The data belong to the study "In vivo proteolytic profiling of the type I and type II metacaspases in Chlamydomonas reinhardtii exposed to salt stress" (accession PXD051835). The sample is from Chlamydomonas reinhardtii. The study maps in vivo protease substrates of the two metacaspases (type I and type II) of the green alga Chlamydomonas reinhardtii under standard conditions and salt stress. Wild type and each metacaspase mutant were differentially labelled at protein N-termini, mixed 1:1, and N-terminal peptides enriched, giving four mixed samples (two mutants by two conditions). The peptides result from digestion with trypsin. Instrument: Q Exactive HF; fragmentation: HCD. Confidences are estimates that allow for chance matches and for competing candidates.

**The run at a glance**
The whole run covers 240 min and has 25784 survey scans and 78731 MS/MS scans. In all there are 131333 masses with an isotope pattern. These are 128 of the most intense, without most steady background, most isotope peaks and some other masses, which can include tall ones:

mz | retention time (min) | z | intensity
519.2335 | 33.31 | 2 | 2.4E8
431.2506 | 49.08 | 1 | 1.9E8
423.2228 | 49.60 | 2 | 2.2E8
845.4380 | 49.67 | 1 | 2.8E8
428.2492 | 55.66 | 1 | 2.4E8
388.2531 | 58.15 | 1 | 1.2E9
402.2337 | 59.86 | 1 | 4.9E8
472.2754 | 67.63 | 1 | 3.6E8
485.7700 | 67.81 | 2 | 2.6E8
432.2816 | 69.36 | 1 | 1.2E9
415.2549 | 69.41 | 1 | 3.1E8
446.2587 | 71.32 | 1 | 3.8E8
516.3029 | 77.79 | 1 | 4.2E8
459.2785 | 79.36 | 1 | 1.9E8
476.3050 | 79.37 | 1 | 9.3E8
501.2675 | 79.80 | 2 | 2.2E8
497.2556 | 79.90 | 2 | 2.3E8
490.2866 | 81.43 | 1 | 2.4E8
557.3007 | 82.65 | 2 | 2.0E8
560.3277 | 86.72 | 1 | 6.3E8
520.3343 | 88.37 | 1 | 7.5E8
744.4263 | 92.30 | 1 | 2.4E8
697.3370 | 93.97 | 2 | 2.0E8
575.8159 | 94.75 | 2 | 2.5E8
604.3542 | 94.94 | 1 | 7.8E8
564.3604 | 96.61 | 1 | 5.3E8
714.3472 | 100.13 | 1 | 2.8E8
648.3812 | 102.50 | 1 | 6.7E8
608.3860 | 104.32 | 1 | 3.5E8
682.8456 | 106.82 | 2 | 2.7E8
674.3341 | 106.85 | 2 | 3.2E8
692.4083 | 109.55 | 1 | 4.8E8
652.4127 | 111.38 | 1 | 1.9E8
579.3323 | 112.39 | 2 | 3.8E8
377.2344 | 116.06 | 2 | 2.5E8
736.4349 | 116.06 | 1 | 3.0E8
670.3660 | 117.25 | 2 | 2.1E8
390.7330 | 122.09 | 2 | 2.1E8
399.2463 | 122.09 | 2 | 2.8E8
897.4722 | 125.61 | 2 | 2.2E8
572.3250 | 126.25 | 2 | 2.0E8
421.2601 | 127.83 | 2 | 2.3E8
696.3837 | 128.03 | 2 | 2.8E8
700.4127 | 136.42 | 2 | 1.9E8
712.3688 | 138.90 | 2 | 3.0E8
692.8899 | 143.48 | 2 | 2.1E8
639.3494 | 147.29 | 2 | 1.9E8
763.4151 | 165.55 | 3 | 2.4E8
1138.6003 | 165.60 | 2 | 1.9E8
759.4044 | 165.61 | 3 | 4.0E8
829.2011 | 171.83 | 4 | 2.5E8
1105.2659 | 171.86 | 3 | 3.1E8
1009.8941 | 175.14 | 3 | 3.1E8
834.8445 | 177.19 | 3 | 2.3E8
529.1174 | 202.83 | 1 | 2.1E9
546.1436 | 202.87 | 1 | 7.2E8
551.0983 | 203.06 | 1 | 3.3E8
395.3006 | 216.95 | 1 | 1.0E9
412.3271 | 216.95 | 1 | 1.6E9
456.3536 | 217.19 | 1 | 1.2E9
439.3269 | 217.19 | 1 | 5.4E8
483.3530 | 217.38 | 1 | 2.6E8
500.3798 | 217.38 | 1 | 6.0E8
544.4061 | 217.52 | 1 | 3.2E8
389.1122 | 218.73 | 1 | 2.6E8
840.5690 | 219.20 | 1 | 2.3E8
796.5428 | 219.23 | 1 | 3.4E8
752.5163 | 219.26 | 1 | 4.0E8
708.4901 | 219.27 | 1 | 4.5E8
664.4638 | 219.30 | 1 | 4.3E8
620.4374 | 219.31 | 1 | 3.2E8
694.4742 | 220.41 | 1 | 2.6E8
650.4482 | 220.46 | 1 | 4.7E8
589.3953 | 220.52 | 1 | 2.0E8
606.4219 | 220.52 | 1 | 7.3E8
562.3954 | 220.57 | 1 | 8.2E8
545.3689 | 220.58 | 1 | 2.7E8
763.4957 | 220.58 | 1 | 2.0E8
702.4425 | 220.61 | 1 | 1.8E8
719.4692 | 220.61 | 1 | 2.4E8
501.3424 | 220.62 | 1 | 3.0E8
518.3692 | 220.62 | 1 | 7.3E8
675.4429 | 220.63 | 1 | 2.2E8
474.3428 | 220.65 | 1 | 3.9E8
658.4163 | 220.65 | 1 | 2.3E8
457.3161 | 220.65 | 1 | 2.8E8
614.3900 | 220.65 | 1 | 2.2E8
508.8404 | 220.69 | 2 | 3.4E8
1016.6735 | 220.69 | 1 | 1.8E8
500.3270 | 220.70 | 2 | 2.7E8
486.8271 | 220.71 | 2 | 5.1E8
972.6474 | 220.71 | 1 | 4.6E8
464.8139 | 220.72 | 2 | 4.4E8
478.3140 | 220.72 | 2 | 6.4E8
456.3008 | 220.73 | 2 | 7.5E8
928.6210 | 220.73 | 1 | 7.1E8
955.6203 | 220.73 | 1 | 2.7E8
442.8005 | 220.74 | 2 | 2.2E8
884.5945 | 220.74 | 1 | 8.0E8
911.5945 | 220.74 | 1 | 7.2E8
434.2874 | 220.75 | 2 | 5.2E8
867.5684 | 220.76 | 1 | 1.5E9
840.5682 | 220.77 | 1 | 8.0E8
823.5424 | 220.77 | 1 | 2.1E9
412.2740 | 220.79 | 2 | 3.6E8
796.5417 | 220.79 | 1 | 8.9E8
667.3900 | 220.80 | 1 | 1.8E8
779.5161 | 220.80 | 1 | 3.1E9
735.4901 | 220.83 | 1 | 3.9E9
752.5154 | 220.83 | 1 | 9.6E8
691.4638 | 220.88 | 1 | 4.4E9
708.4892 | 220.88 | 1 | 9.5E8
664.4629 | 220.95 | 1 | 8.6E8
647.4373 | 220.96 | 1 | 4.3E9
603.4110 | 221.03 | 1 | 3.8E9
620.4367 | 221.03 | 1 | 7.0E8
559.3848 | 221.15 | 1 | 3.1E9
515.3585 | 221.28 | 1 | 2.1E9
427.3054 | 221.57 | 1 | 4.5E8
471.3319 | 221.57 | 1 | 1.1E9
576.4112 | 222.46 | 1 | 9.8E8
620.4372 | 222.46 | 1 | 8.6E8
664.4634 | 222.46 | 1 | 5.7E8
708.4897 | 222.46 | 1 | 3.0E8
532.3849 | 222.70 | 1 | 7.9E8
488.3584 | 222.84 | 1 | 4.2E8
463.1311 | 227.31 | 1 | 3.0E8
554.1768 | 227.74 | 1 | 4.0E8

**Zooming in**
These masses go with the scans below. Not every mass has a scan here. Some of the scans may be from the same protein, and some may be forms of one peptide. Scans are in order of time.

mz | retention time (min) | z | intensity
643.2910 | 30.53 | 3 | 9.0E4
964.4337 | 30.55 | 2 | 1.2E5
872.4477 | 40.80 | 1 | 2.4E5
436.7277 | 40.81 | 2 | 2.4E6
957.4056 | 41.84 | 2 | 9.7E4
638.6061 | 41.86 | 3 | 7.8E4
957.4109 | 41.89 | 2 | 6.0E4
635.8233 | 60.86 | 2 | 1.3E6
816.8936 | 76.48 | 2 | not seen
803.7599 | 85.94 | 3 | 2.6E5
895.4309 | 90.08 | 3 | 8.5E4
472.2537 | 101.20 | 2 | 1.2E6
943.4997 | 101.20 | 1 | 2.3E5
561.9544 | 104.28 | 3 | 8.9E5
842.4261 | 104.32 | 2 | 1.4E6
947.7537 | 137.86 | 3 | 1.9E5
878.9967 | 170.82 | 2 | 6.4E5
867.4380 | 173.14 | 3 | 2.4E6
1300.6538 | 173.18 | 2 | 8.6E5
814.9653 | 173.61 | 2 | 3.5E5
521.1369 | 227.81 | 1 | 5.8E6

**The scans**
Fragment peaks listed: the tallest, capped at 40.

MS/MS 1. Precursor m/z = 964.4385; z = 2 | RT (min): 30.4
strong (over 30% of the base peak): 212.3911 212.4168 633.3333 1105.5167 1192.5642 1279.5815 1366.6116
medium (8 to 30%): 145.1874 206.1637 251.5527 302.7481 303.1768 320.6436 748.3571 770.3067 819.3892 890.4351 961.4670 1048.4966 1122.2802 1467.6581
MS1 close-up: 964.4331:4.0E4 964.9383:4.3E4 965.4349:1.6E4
Ranked matches:
* TSGTNTSSSGSAAADGSSVAGR: almost certain
From: MATH domain-containing protein (CHLRE_12g494000v5, A0A2K3D1U9)
Annotation:
ion	m/z
y3	303.1768
y7	633.3333
y8	748.3571
y9	819.3892
y10	890.4351
y11	961.4670
y12	1048.4966
y13	1105.5167
y14	1192.5642
y15	1279.5815
y16	1366.6116
y17	1467.6581

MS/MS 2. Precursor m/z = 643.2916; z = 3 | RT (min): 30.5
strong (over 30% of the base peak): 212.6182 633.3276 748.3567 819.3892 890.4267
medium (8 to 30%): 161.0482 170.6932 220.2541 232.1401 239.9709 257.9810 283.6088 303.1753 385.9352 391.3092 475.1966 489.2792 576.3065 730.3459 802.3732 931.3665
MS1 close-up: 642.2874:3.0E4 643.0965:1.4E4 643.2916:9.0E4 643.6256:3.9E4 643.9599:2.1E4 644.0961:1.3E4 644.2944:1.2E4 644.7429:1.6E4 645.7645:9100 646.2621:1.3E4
Same neutral mass as scan 1, in a different charge state and at about the same time. Shared peaks include that scan's y3, y7, y8, y9 and y10.
Ranked matches:
* TSGTNTSSSGSAAADGSSVAGR: highly likely
From: MATH domain-containing protein (CHLRE_12g494000v5, A0A2K3D1U9)
Annotation:
ion	m/z
y2	232.1401
y3	303.1753
y5	489.2792
y6	576.3065
y7	633.3276
y8-18	730.3459
y8	748.3567
y9	819.3892
y10	890.4267

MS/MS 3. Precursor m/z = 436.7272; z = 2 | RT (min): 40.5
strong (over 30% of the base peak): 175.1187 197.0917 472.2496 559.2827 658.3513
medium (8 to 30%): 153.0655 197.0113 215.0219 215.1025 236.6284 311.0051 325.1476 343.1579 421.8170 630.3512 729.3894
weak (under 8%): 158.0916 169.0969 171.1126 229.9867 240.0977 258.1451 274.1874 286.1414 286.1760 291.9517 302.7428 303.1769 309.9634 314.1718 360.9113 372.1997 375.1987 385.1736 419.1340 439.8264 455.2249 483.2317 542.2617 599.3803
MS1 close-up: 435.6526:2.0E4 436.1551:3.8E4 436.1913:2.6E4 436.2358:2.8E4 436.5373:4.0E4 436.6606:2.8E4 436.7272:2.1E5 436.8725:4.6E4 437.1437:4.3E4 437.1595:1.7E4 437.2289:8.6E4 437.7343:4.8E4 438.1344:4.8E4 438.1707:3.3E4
Ranked matches:
* [+42.0106]-TAVSPAER: almost certain
From: Uncharacterized protein (CHLRE_03g190311v5, A0A2K3DYA4)
Annotation:
ion	m/z
y1-17	158.0916
PA internal	169.0969
AV internal	171.1126
y1	175.1187
b2-18	197.0917
b2	215.1025
y4^2	236.6284
AVS internal	258.1451
a3	286.1760
b3	314.1718
y3	375.1987
SPAE internal	385.1736
y4-17	455.2249
y4	472.2496
y5-17	542.2617
y5	559.2827
y6	658.3513
y7	729.3894

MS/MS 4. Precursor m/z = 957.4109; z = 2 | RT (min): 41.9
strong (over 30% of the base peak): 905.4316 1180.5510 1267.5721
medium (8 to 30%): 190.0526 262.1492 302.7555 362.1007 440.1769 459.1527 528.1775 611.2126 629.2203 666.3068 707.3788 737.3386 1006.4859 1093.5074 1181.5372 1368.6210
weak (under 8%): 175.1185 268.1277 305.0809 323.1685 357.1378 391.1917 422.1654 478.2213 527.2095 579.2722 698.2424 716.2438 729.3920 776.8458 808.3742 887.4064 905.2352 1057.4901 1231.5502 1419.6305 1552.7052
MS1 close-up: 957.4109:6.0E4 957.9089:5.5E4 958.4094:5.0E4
Ranked matches:
* [+42.0106]-M[+15.9949]DGPSTSSSTPAASTSESR: almost certain
From: Uncharacterized protein (CHLRE_01g040900v5, A0A2K3E7E4)
Annotation:
ion	m/z
y1	175.1185
b1	190.0526
y2	262.1492
b2	305.0809
DGPS internal	357.1378
b3	362.1007
y3	391.1917
b4	459.1527
y4	478.2213
b5-18	528.1775
y5	579.2722
b6-18	629.2203
y6	666.3068
b7-18	716.2438
y7	737.3386
y16^2	776.8458
y8	808.3742
y9	905.4316
y10	1006.4859
y11	1093.5074
y12	1180.5510
y13	1267.5721
y14	1368.6210
y16	1552.7052

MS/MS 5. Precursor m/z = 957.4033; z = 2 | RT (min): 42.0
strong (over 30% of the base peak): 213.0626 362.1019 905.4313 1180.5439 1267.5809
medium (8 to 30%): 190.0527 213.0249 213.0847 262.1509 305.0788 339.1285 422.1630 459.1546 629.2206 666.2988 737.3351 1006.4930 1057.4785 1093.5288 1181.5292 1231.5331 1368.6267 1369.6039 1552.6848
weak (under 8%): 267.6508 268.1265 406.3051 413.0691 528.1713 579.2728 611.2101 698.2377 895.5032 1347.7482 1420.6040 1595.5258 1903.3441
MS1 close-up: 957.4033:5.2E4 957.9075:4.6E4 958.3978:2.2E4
Same precursor as scan 4 and at about the same time. Recurring here: that scan's y7, y9, y10, y11, y12, y13, y14 and y16.
Ranked matches:
* [+42.0106]-M[+15.9949]DGPSTSSSTPAASTSESR: almost certain
From: Uncharacterized protein (CHLRE_01g040900v5, A0A2K3E7E4)
Annotation:
ion	m/z
b1	190.0527
y2	262.1509
b2	305.0788
b3	362.1019
b4	459.1546
b5-18	528.1713
y5	579.2728
b6-18	629.2206
y6	666.2988
y7	737.3351
y9	905.4313
y10	1006.4930
y11	1093.5288
y12	1180.5439
y13	1267.5809
y14	1368.6267
y16	1552.6848

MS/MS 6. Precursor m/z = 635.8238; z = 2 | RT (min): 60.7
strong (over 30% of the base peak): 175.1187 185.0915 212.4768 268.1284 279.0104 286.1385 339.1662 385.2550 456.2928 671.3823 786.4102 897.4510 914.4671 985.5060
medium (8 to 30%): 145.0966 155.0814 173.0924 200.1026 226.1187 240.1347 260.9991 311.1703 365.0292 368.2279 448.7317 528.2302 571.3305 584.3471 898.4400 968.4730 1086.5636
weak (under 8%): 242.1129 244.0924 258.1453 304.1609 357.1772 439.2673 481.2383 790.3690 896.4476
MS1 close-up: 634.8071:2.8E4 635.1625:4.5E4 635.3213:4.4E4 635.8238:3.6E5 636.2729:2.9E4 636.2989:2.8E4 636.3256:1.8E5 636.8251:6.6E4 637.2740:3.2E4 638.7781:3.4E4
Ranked matches:
* [+42.0106]-AATAQDSQAPLR: almost certain
From: Coatomer subunit gamma (CHLRE_06g310750v5, A0A2K3DRN1)
Annotation:
ion	m/z
AT-28 internal	145.0966
AT-18 internal	155.0814
AT internal	173.0924
y1	175.1187
b2	185.0915
AQ internal	200.1026
QD internal	244.0924
a3	258.1453
b3-18	268.1284
b3	286.1385
b4-18	339.1662
b4	357.1772
y3-17	368.2279
y3	385.2550
y4-17	439.2673
y8-18^2	448.7317
y4	456.2928
y5	584.3471
y6	671.3823
y7	786.4102
y8	914.4671
y9-17	968.4730
y9	985.5060

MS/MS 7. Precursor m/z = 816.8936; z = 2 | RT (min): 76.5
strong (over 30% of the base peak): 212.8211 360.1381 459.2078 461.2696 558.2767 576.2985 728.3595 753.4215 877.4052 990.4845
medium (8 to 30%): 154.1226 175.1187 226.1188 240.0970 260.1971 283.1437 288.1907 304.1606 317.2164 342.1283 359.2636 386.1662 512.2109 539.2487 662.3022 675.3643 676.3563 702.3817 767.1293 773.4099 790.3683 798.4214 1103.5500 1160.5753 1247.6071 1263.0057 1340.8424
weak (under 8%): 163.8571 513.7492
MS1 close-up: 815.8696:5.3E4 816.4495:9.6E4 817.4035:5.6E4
Ranked matches:
* [+42.0106]-SQQSGILSQGATEER: almost certain
From: CCT-beta (CHLRE_09g416750v5, A0A2K3DG23)
Annotation:
ion	m/z
y1	175.1187
b2-18	240.0970
y2	304.1606
TEE-18 internal	342.1283
TEE internal	360.1381
b3	386.1662
b5-18	512.2109
y6	662.3022
y7	790.3683
y8	877.4052
y9	990.4845
y10	1103.5500
y11	1160.5753
y12	1247.6071

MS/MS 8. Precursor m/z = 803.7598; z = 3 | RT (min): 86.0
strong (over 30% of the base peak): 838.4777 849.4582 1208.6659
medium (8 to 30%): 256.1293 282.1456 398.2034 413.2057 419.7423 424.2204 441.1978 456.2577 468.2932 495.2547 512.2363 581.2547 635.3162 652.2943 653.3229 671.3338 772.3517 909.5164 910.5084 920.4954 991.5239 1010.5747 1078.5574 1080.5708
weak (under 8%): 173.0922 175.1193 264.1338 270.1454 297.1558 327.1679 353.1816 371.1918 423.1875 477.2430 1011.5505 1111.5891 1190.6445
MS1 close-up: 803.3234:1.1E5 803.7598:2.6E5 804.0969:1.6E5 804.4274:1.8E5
Ranked matches:
* AAATTTTAPATATAPTTAPTTAPVPR: highly likely
From: 3'-5' exonuclease domain-containing protein (CHLRE_16g672100v5, A0A2K3CVN6)
Annotation:
ion	m/z
AT internal	173.0922
y1	175.1193
TAP internal	270.1454
b4-18	297.1558
TTAP internal	371.1918
b5-18	398.2034
y8^2	419.7423
y4	468.2932
b8-18	671.3338
y8	838.4777
y9	909.5164
y12-18	1190.6445
y12	1208.6659

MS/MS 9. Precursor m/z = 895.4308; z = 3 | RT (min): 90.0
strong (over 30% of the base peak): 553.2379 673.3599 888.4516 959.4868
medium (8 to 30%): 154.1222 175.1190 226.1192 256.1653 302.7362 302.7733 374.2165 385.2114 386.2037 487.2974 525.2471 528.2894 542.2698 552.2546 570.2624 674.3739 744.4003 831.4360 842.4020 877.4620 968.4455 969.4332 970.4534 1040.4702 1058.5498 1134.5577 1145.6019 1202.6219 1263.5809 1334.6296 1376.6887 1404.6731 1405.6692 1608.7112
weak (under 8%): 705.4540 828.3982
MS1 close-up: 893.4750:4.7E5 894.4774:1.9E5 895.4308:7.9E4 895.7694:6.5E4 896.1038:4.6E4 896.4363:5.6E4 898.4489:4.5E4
Ranked matches:
* AGGNGGGVPATEPSTASAGSVAGSAGELQAR: highly likely
From: Cilia- and flagella-associated protein 70 (CFAP70, A8ITV9)
Annotation:
ion	m/z
y1	175.1190
y3	374.2165
y4	487.2974
a8	542.2698
b8-18	552.2546
b8-17	553.2379
b8	570.2624
y6	673.3599
y7	744.4003
y8	831.4360
y9	888.4516
y10	959.4868
b12	968.4455
y11	1058.5498
y12	1145.6019
y13	1202.6219
b20-18	1608.7112

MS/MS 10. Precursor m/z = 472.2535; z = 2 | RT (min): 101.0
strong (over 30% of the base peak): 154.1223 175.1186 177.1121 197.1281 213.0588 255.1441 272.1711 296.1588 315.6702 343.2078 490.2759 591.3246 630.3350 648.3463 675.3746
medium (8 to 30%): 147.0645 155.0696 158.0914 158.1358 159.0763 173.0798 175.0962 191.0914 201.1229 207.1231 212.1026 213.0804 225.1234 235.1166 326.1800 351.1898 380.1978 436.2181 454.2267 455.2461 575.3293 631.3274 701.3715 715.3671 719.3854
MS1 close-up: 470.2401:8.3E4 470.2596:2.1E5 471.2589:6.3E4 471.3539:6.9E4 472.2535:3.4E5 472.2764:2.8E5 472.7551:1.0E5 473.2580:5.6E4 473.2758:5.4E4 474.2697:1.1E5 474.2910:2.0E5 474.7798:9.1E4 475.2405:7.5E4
Ranked matches:
* [-17.0265]-QIAGTFAPR: almost certain
From: Uncharacterized protein (CHLRE_03g145207v5, A0A2K3DV90)
Annotation:
ion	m/z
y1-17	158.0914
GT internal	159.0763
y1	175.1186
a2	197.1281
b2	225.1234
y2-17	255.1441
y2	272.1711
b3	296.1588
y6-18^2	315.6702
y3-17	326.1800
y3	343.2078
y7-18^2	351.1898
b5-18	436.2181
b5	454.2267
y4	490.2759
y5	591.3246
y6-18	630.3350
y6	648.3463
y7-18	701.3715
y7	719.3854

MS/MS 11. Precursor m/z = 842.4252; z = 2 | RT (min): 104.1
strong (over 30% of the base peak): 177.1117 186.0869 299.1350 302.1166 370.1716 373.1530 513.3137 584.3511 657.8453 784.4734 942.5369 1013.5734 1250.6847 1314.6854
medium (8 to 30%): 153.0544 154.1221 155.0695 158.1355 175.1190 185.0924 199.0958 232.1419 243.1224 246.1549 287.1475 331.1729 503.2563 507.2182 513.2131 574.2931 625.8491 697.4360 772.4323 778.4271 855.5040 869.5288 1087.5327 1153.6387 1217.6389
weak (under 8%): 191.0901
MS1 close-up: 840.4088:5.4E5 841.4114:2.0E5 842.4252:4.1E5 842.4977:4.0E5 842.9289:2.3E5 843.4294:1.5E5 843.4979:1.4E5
Ranked matches:
* [+42.0106]-AANAPGM[+15.9949]ASASLAPGLAR: almost certain
From: Conserved oligomeric Golgi complex subunit 6 (CHLRE_13g587750v5, A0A2K3D0V0)
Annotation:
ion	m/z
y1	175.1190
b2	185.0924
AN internal	186.0869
y2	246.1549
b3	299.1350
PGM[+15.9949] internal	302.1166
b4	370.1716
APGM[+15.9949] internal	373.1530
b6-17	507.2182
y5	513.3137
y6	584.3511
y14-64^2	625.8491
y14^2	657.8453
y7	697.4360
y8	784.4734
y9	855.5040
y10	942.5369
y11	1013.5734
y13-64	1153.6387
y13	1217.6389
y14-64	1250.6847
y14	1314.6854

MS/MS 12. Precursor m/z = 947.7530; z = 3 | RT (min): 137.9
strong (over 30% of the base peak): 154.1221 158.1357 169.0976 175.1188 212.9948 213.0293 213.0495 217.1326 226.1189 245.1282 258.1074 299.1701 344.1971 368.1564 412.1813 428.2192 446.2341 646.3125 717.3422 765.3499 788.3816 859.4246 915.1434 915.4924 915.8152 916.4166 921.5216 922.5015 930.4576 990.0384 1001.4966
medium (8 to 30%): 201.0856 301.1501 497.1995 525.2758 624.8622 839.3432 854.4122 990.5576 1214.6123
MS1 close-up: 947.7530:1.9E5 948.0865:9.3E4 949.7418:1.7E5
Ranked matches:
* QQQEEQEQQEAAEAAAAAAAAAAEPSSR: highly likely
From: Protein kintoun (pf13, B5BUZ8)
Annotation:
ion	m/z
y1	175.1188
y2-17	245.1282
b3-17	368.1564
y4-18	428.2192
y4	446.2341
b4-17	497.1995
y6	646.3125
y7	717.3422
y8	788.3816
y9	859.4246
y10	930.4576
y11	1001.4966
y14	1214.6123

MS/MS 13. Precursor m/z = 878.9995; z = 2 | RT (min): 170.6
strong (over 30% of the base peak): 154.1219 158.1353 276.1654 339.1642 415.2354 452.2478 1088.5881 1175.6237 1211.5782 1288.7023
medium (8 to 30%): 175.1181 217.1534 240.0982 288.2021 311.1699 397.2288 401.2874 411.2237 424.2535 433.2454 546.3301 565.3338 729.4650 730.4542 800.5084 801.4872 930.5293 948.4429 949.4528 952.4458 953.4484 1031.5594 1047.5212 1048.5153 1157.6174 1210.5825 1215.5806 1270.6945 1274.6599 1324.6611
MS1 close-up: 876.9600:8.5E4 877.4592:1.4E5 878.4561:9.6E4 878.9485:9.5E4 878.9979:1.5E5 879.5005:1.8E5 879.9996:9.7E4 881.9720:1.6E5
Ranked matches:
* QQVLLSGTEASEIILR: almost certain
From: CCT-beta (CHLRE_09g416750v5, A0A2K3DG23)
Annotation:
ion	m/z
y1	175.1181
b2-17	240.0982
y2	288.2021
b3-17	339.1642
y3	401.2874
b4-17	452.2478
b5-17	565.3338
y6	730.4542
y7	801.4872
y8	930.5293
y9	1031.5594
y10	1088.5881
y11-18	1157.6174
y11	1175.6237
y12-18	1270.6945
y12	1288.7023

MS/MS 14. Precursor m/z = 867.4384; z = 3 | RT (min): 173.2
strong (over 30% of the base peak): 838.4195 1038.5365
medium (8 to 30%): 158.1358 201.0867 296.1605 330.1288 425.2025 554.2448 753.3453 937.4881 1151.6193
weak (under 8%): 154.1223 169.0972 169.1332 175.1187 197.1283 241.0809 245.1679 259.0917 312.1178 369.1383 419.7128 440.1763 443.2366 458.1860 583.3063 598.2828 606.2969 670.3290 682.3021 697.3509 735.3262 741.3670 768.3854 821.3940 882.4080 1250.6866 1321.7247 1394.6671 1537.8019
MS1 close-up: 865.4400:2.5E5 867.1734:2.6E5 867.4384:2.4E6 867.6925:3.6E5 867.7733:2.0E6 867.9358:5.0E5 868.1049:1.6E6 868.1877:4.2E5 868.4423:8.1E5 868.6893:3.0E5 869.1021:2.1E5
Ranked matches:
* [-17.0265]-QIAEEQAGGPVTDAVITVPAYFGQR: almost certain
From: Uncharacterized protein (CHLRE_10g439900v5, A0A2K3DAF7)
Annotation:
ion	m/z
PA internal	169.0972
y1	175.1187
a2	197.1283
AE internal	201.0867
EE-18 internal	241.0809
EE internal	259.0917
b3	296.1605
AEE-18 internal	312.1178
AEE internal	330.1288
y7^2	419.7128
b4	425.2025
AEEQ internal	458.1860
b5	554.2448
PVTDAV internal	583.3063
y5	670.3290
b6	682.3021
b7-18	735.3262
y6	741.3670
b7	753.3453
y7-17	821.3940
y7	838.4195
y8	937.4881
y9	1038.5365
y10	1151.6193
y11	1250.6866
y12	1321.7247
y14	1537.8019

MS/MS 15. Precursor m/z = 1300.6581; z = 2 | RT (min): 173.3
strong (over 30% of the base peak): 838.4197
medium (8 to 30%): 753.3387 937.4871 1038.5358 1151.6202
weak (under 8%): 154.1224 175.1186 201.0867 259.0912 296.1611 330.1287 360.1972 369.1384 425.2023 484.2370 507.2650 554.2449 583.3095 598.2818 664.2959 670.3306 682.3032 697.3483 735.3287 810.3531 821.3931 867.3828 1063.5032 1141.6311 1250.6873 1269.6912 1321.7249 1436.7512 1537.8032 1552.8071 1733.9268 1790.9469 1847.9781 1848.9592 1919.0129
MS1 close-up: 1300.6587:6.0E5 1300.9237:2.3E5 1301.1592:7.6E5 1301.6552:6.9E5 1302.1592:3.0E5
The same neutral mass as scan 14, at another charge and at about the same time. Shared peaks include that scan's y5, y7, y8, y9, y10, y11, y12 and y14.
Ranked matches:
* [-17.0265]-QIAEEQAGGPVTDAVITVPAYFGQR: almost certain
From: Uncharacterized protein (CHLRE_10g439900v5, A0A2K3DAF7)
Annotation:
ion	m/z
y1	175.1186
AE internal	201.0867
EE internal	259.0912
b3	296.1611
AEE internal	330.1287
y3	360.1972
b4	425.2023
PVTDA internal	484.2370
y4	507.2650
b5	554.2449
PVTDAV internal	583.3095
b6-18	664.2959
y5	670.3306
b6	682.3032
b7-18	735.3287
b7	753.3387
y7-17	821.3931
y7	838.4197
b9	867.3828
y8	937.4871
y9	1038.5358
b11	1063.5032
y10	1151.6202
y11	1250.6873
y12	1321.7249
y13	1436.7512
y14	1537.8032
y16	1733.9268
y17	1790.9469
y18	1847.9781
y19	1919.0129

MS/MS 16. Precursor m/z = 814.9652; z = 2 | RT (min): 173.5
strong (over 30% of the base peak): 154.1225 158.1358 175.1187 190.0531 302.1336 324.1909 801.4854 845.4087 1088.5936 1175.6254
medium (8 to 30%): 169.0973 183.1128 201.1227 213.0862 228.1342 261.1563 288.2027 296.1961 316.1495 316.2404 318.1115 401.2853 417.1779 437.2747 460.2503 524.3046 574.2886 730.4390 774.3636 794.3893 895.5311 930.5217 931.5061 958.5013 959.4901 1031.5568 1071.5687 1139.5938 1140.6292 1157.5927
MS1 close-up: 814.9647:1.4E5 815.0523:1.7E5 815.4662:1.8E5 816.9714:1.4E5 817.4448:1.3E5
Against scan 13, this peptide measures about 128.07 Da lighter. The peaks in common include scan 13's y1, y2, y3, y6, y7, y8, y10 and y11.
Ranked matches:
* QVLLSGTEASEIILR: almost certain
From: CCT-beta (CHLRE_09g416750v5, A0A2K3DG23)
Annotation:
ion	m/z
y1	175.1187
LS-18 internal	183.1128
LS internal	201.1227
b2	228.1342
y2	288.2027
TEA internal	302.1336
b3-17	324.1909
y3	401.2853
b4-17	437.2747
b5-17	524.3046
y6	730.4390
y7	801.4854
y8	930.5217
y10-17	1071.5687
y10	1088.5936
y11	1175.6254

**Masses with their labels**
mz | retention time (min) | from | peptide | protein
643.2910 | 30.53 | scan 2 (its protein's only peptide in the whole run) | TSGTNTSSSGSAAADGSSVAGR | MATH domain-containing protein (A0A2K3D1U9) (rests on one peptide)
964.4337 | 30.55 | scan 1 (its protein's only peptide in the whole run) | TSGTNTSSSGSAAADGSSVAGR | MATH domain-containing protein (A0A2K3D1U9) (rests on one peptide)
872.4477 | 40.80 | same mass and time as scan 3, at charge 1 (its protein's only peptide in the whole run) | [+42.0106]-TAVSPAER | Uncharacterized protein (A0A2K3DYA4) (rests on one peptide)
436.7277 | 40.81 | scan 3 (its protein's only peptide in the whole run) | [+42.0106]-TAVSPAER | Uncharacterized protein (A0A2K3DYA4) (rests on one peptide)
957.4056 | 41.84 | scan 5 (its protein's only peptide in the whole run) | [+42.0106]-M[+15.9949]DGPSTSSSTPAASTSESR | Uncharacterized protein (A0A2K3E7E4) (rests on one peptide)
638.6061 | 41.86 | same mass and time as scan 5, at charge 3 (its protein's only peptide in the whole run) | [+42.0106]-M[+15.9949]DGPSTSSSTPAASTSESR | Uncharacterized protein (A0A2K3E7E4) (rests on one peptide)
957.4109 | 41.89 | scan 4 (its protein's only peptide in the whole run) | [+42.0106]-M[+15.9949]DGPSTSSSTPAASTSESR | Uncharacterized protein (A0A2K3E7E4) (rests on one peptide)
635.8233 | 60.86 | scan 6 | [+42.0106]-AATAQDSQAPLR | Coatomer subunit gamma (A0A2K3DRN1)
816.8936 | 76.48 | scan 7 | [+42.0106]-SQQSGILSQGATEER | CCT-beta (A0A2K3DG23)
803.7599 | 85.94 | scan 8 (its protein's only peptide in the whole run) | AAATTTTAPATATAPTTAPTTAPVPR | 3'-5' exonuclease domain-containing protein (A0A2K3CVN6) (rests on one peptide)
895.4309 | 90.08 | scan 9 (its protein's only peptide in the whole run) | AGGNGGGVPATEPSTASAGSVAGSAGELQAR | CFAP70 (rests on one peptide)
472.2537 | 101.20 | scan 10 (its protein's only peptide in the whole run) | [-17.0265]-QIAGTFAPR | Uncharacterized protein (A0A2K3DV90) (rests on one peptide)
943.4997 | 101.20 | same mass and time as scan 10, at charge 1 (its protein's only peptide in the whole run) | [-17.0265]-QIAGTFAPR | Uncharacterized protein (A0A2K3DV90) (rests on one peptide)
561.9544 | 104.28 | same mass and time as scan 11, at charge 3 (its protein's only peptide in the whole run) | [+42.0106]-AANAPGM[+15.9949]ASASLAPGLAR | Conserved oligomeric Golgi complex subunit 6 (A0A2K3D0V0) (rests on one peptide)
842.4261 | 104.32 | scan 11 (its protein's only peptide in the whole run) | [+42.0106]-AANAPGM[+15.9949]ASASLAPGLAR | Conserved oligomeric Golgi complex subunit 6 (A0A2K3D0V0) (rests on one peptide)
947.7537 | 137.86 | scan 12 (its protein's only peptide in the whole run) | QQQEEQEQQEAAEAAAAAAAAAAEPSSR | pf13 (rests on one peptide)
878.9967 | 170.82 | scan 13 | QQVLLSGTEASEIILR | CCT-beta (A0A2K3DG23)
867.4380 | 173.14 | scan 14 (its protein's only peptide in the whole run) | [-17.0265]-QIAEEQAGGPVTDAVITVPAYFGQR | Uncharacterized protein (A0A2K3DAF7) (rests on one peptide)
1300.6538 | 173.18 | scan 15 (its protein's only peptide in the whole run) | [-17.0265]-QIAEEQAGGPVTDAVITVPAYFGQR | Uncharacterized protein (A0A2K3DAF7) (rests on one peptide)
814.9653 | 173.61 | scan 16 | QVLLSGTEASEIILR | CCT-beta (A0A2K3DG23)
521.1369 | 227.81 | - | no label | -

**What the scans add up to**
- Scans 7, 13 and 16: 3 peptides of CCT-beta (CHLRE_09g416750v5, A0A2K3DG23). These scans cover residues 2-16 and 498-513 of its 526 residues.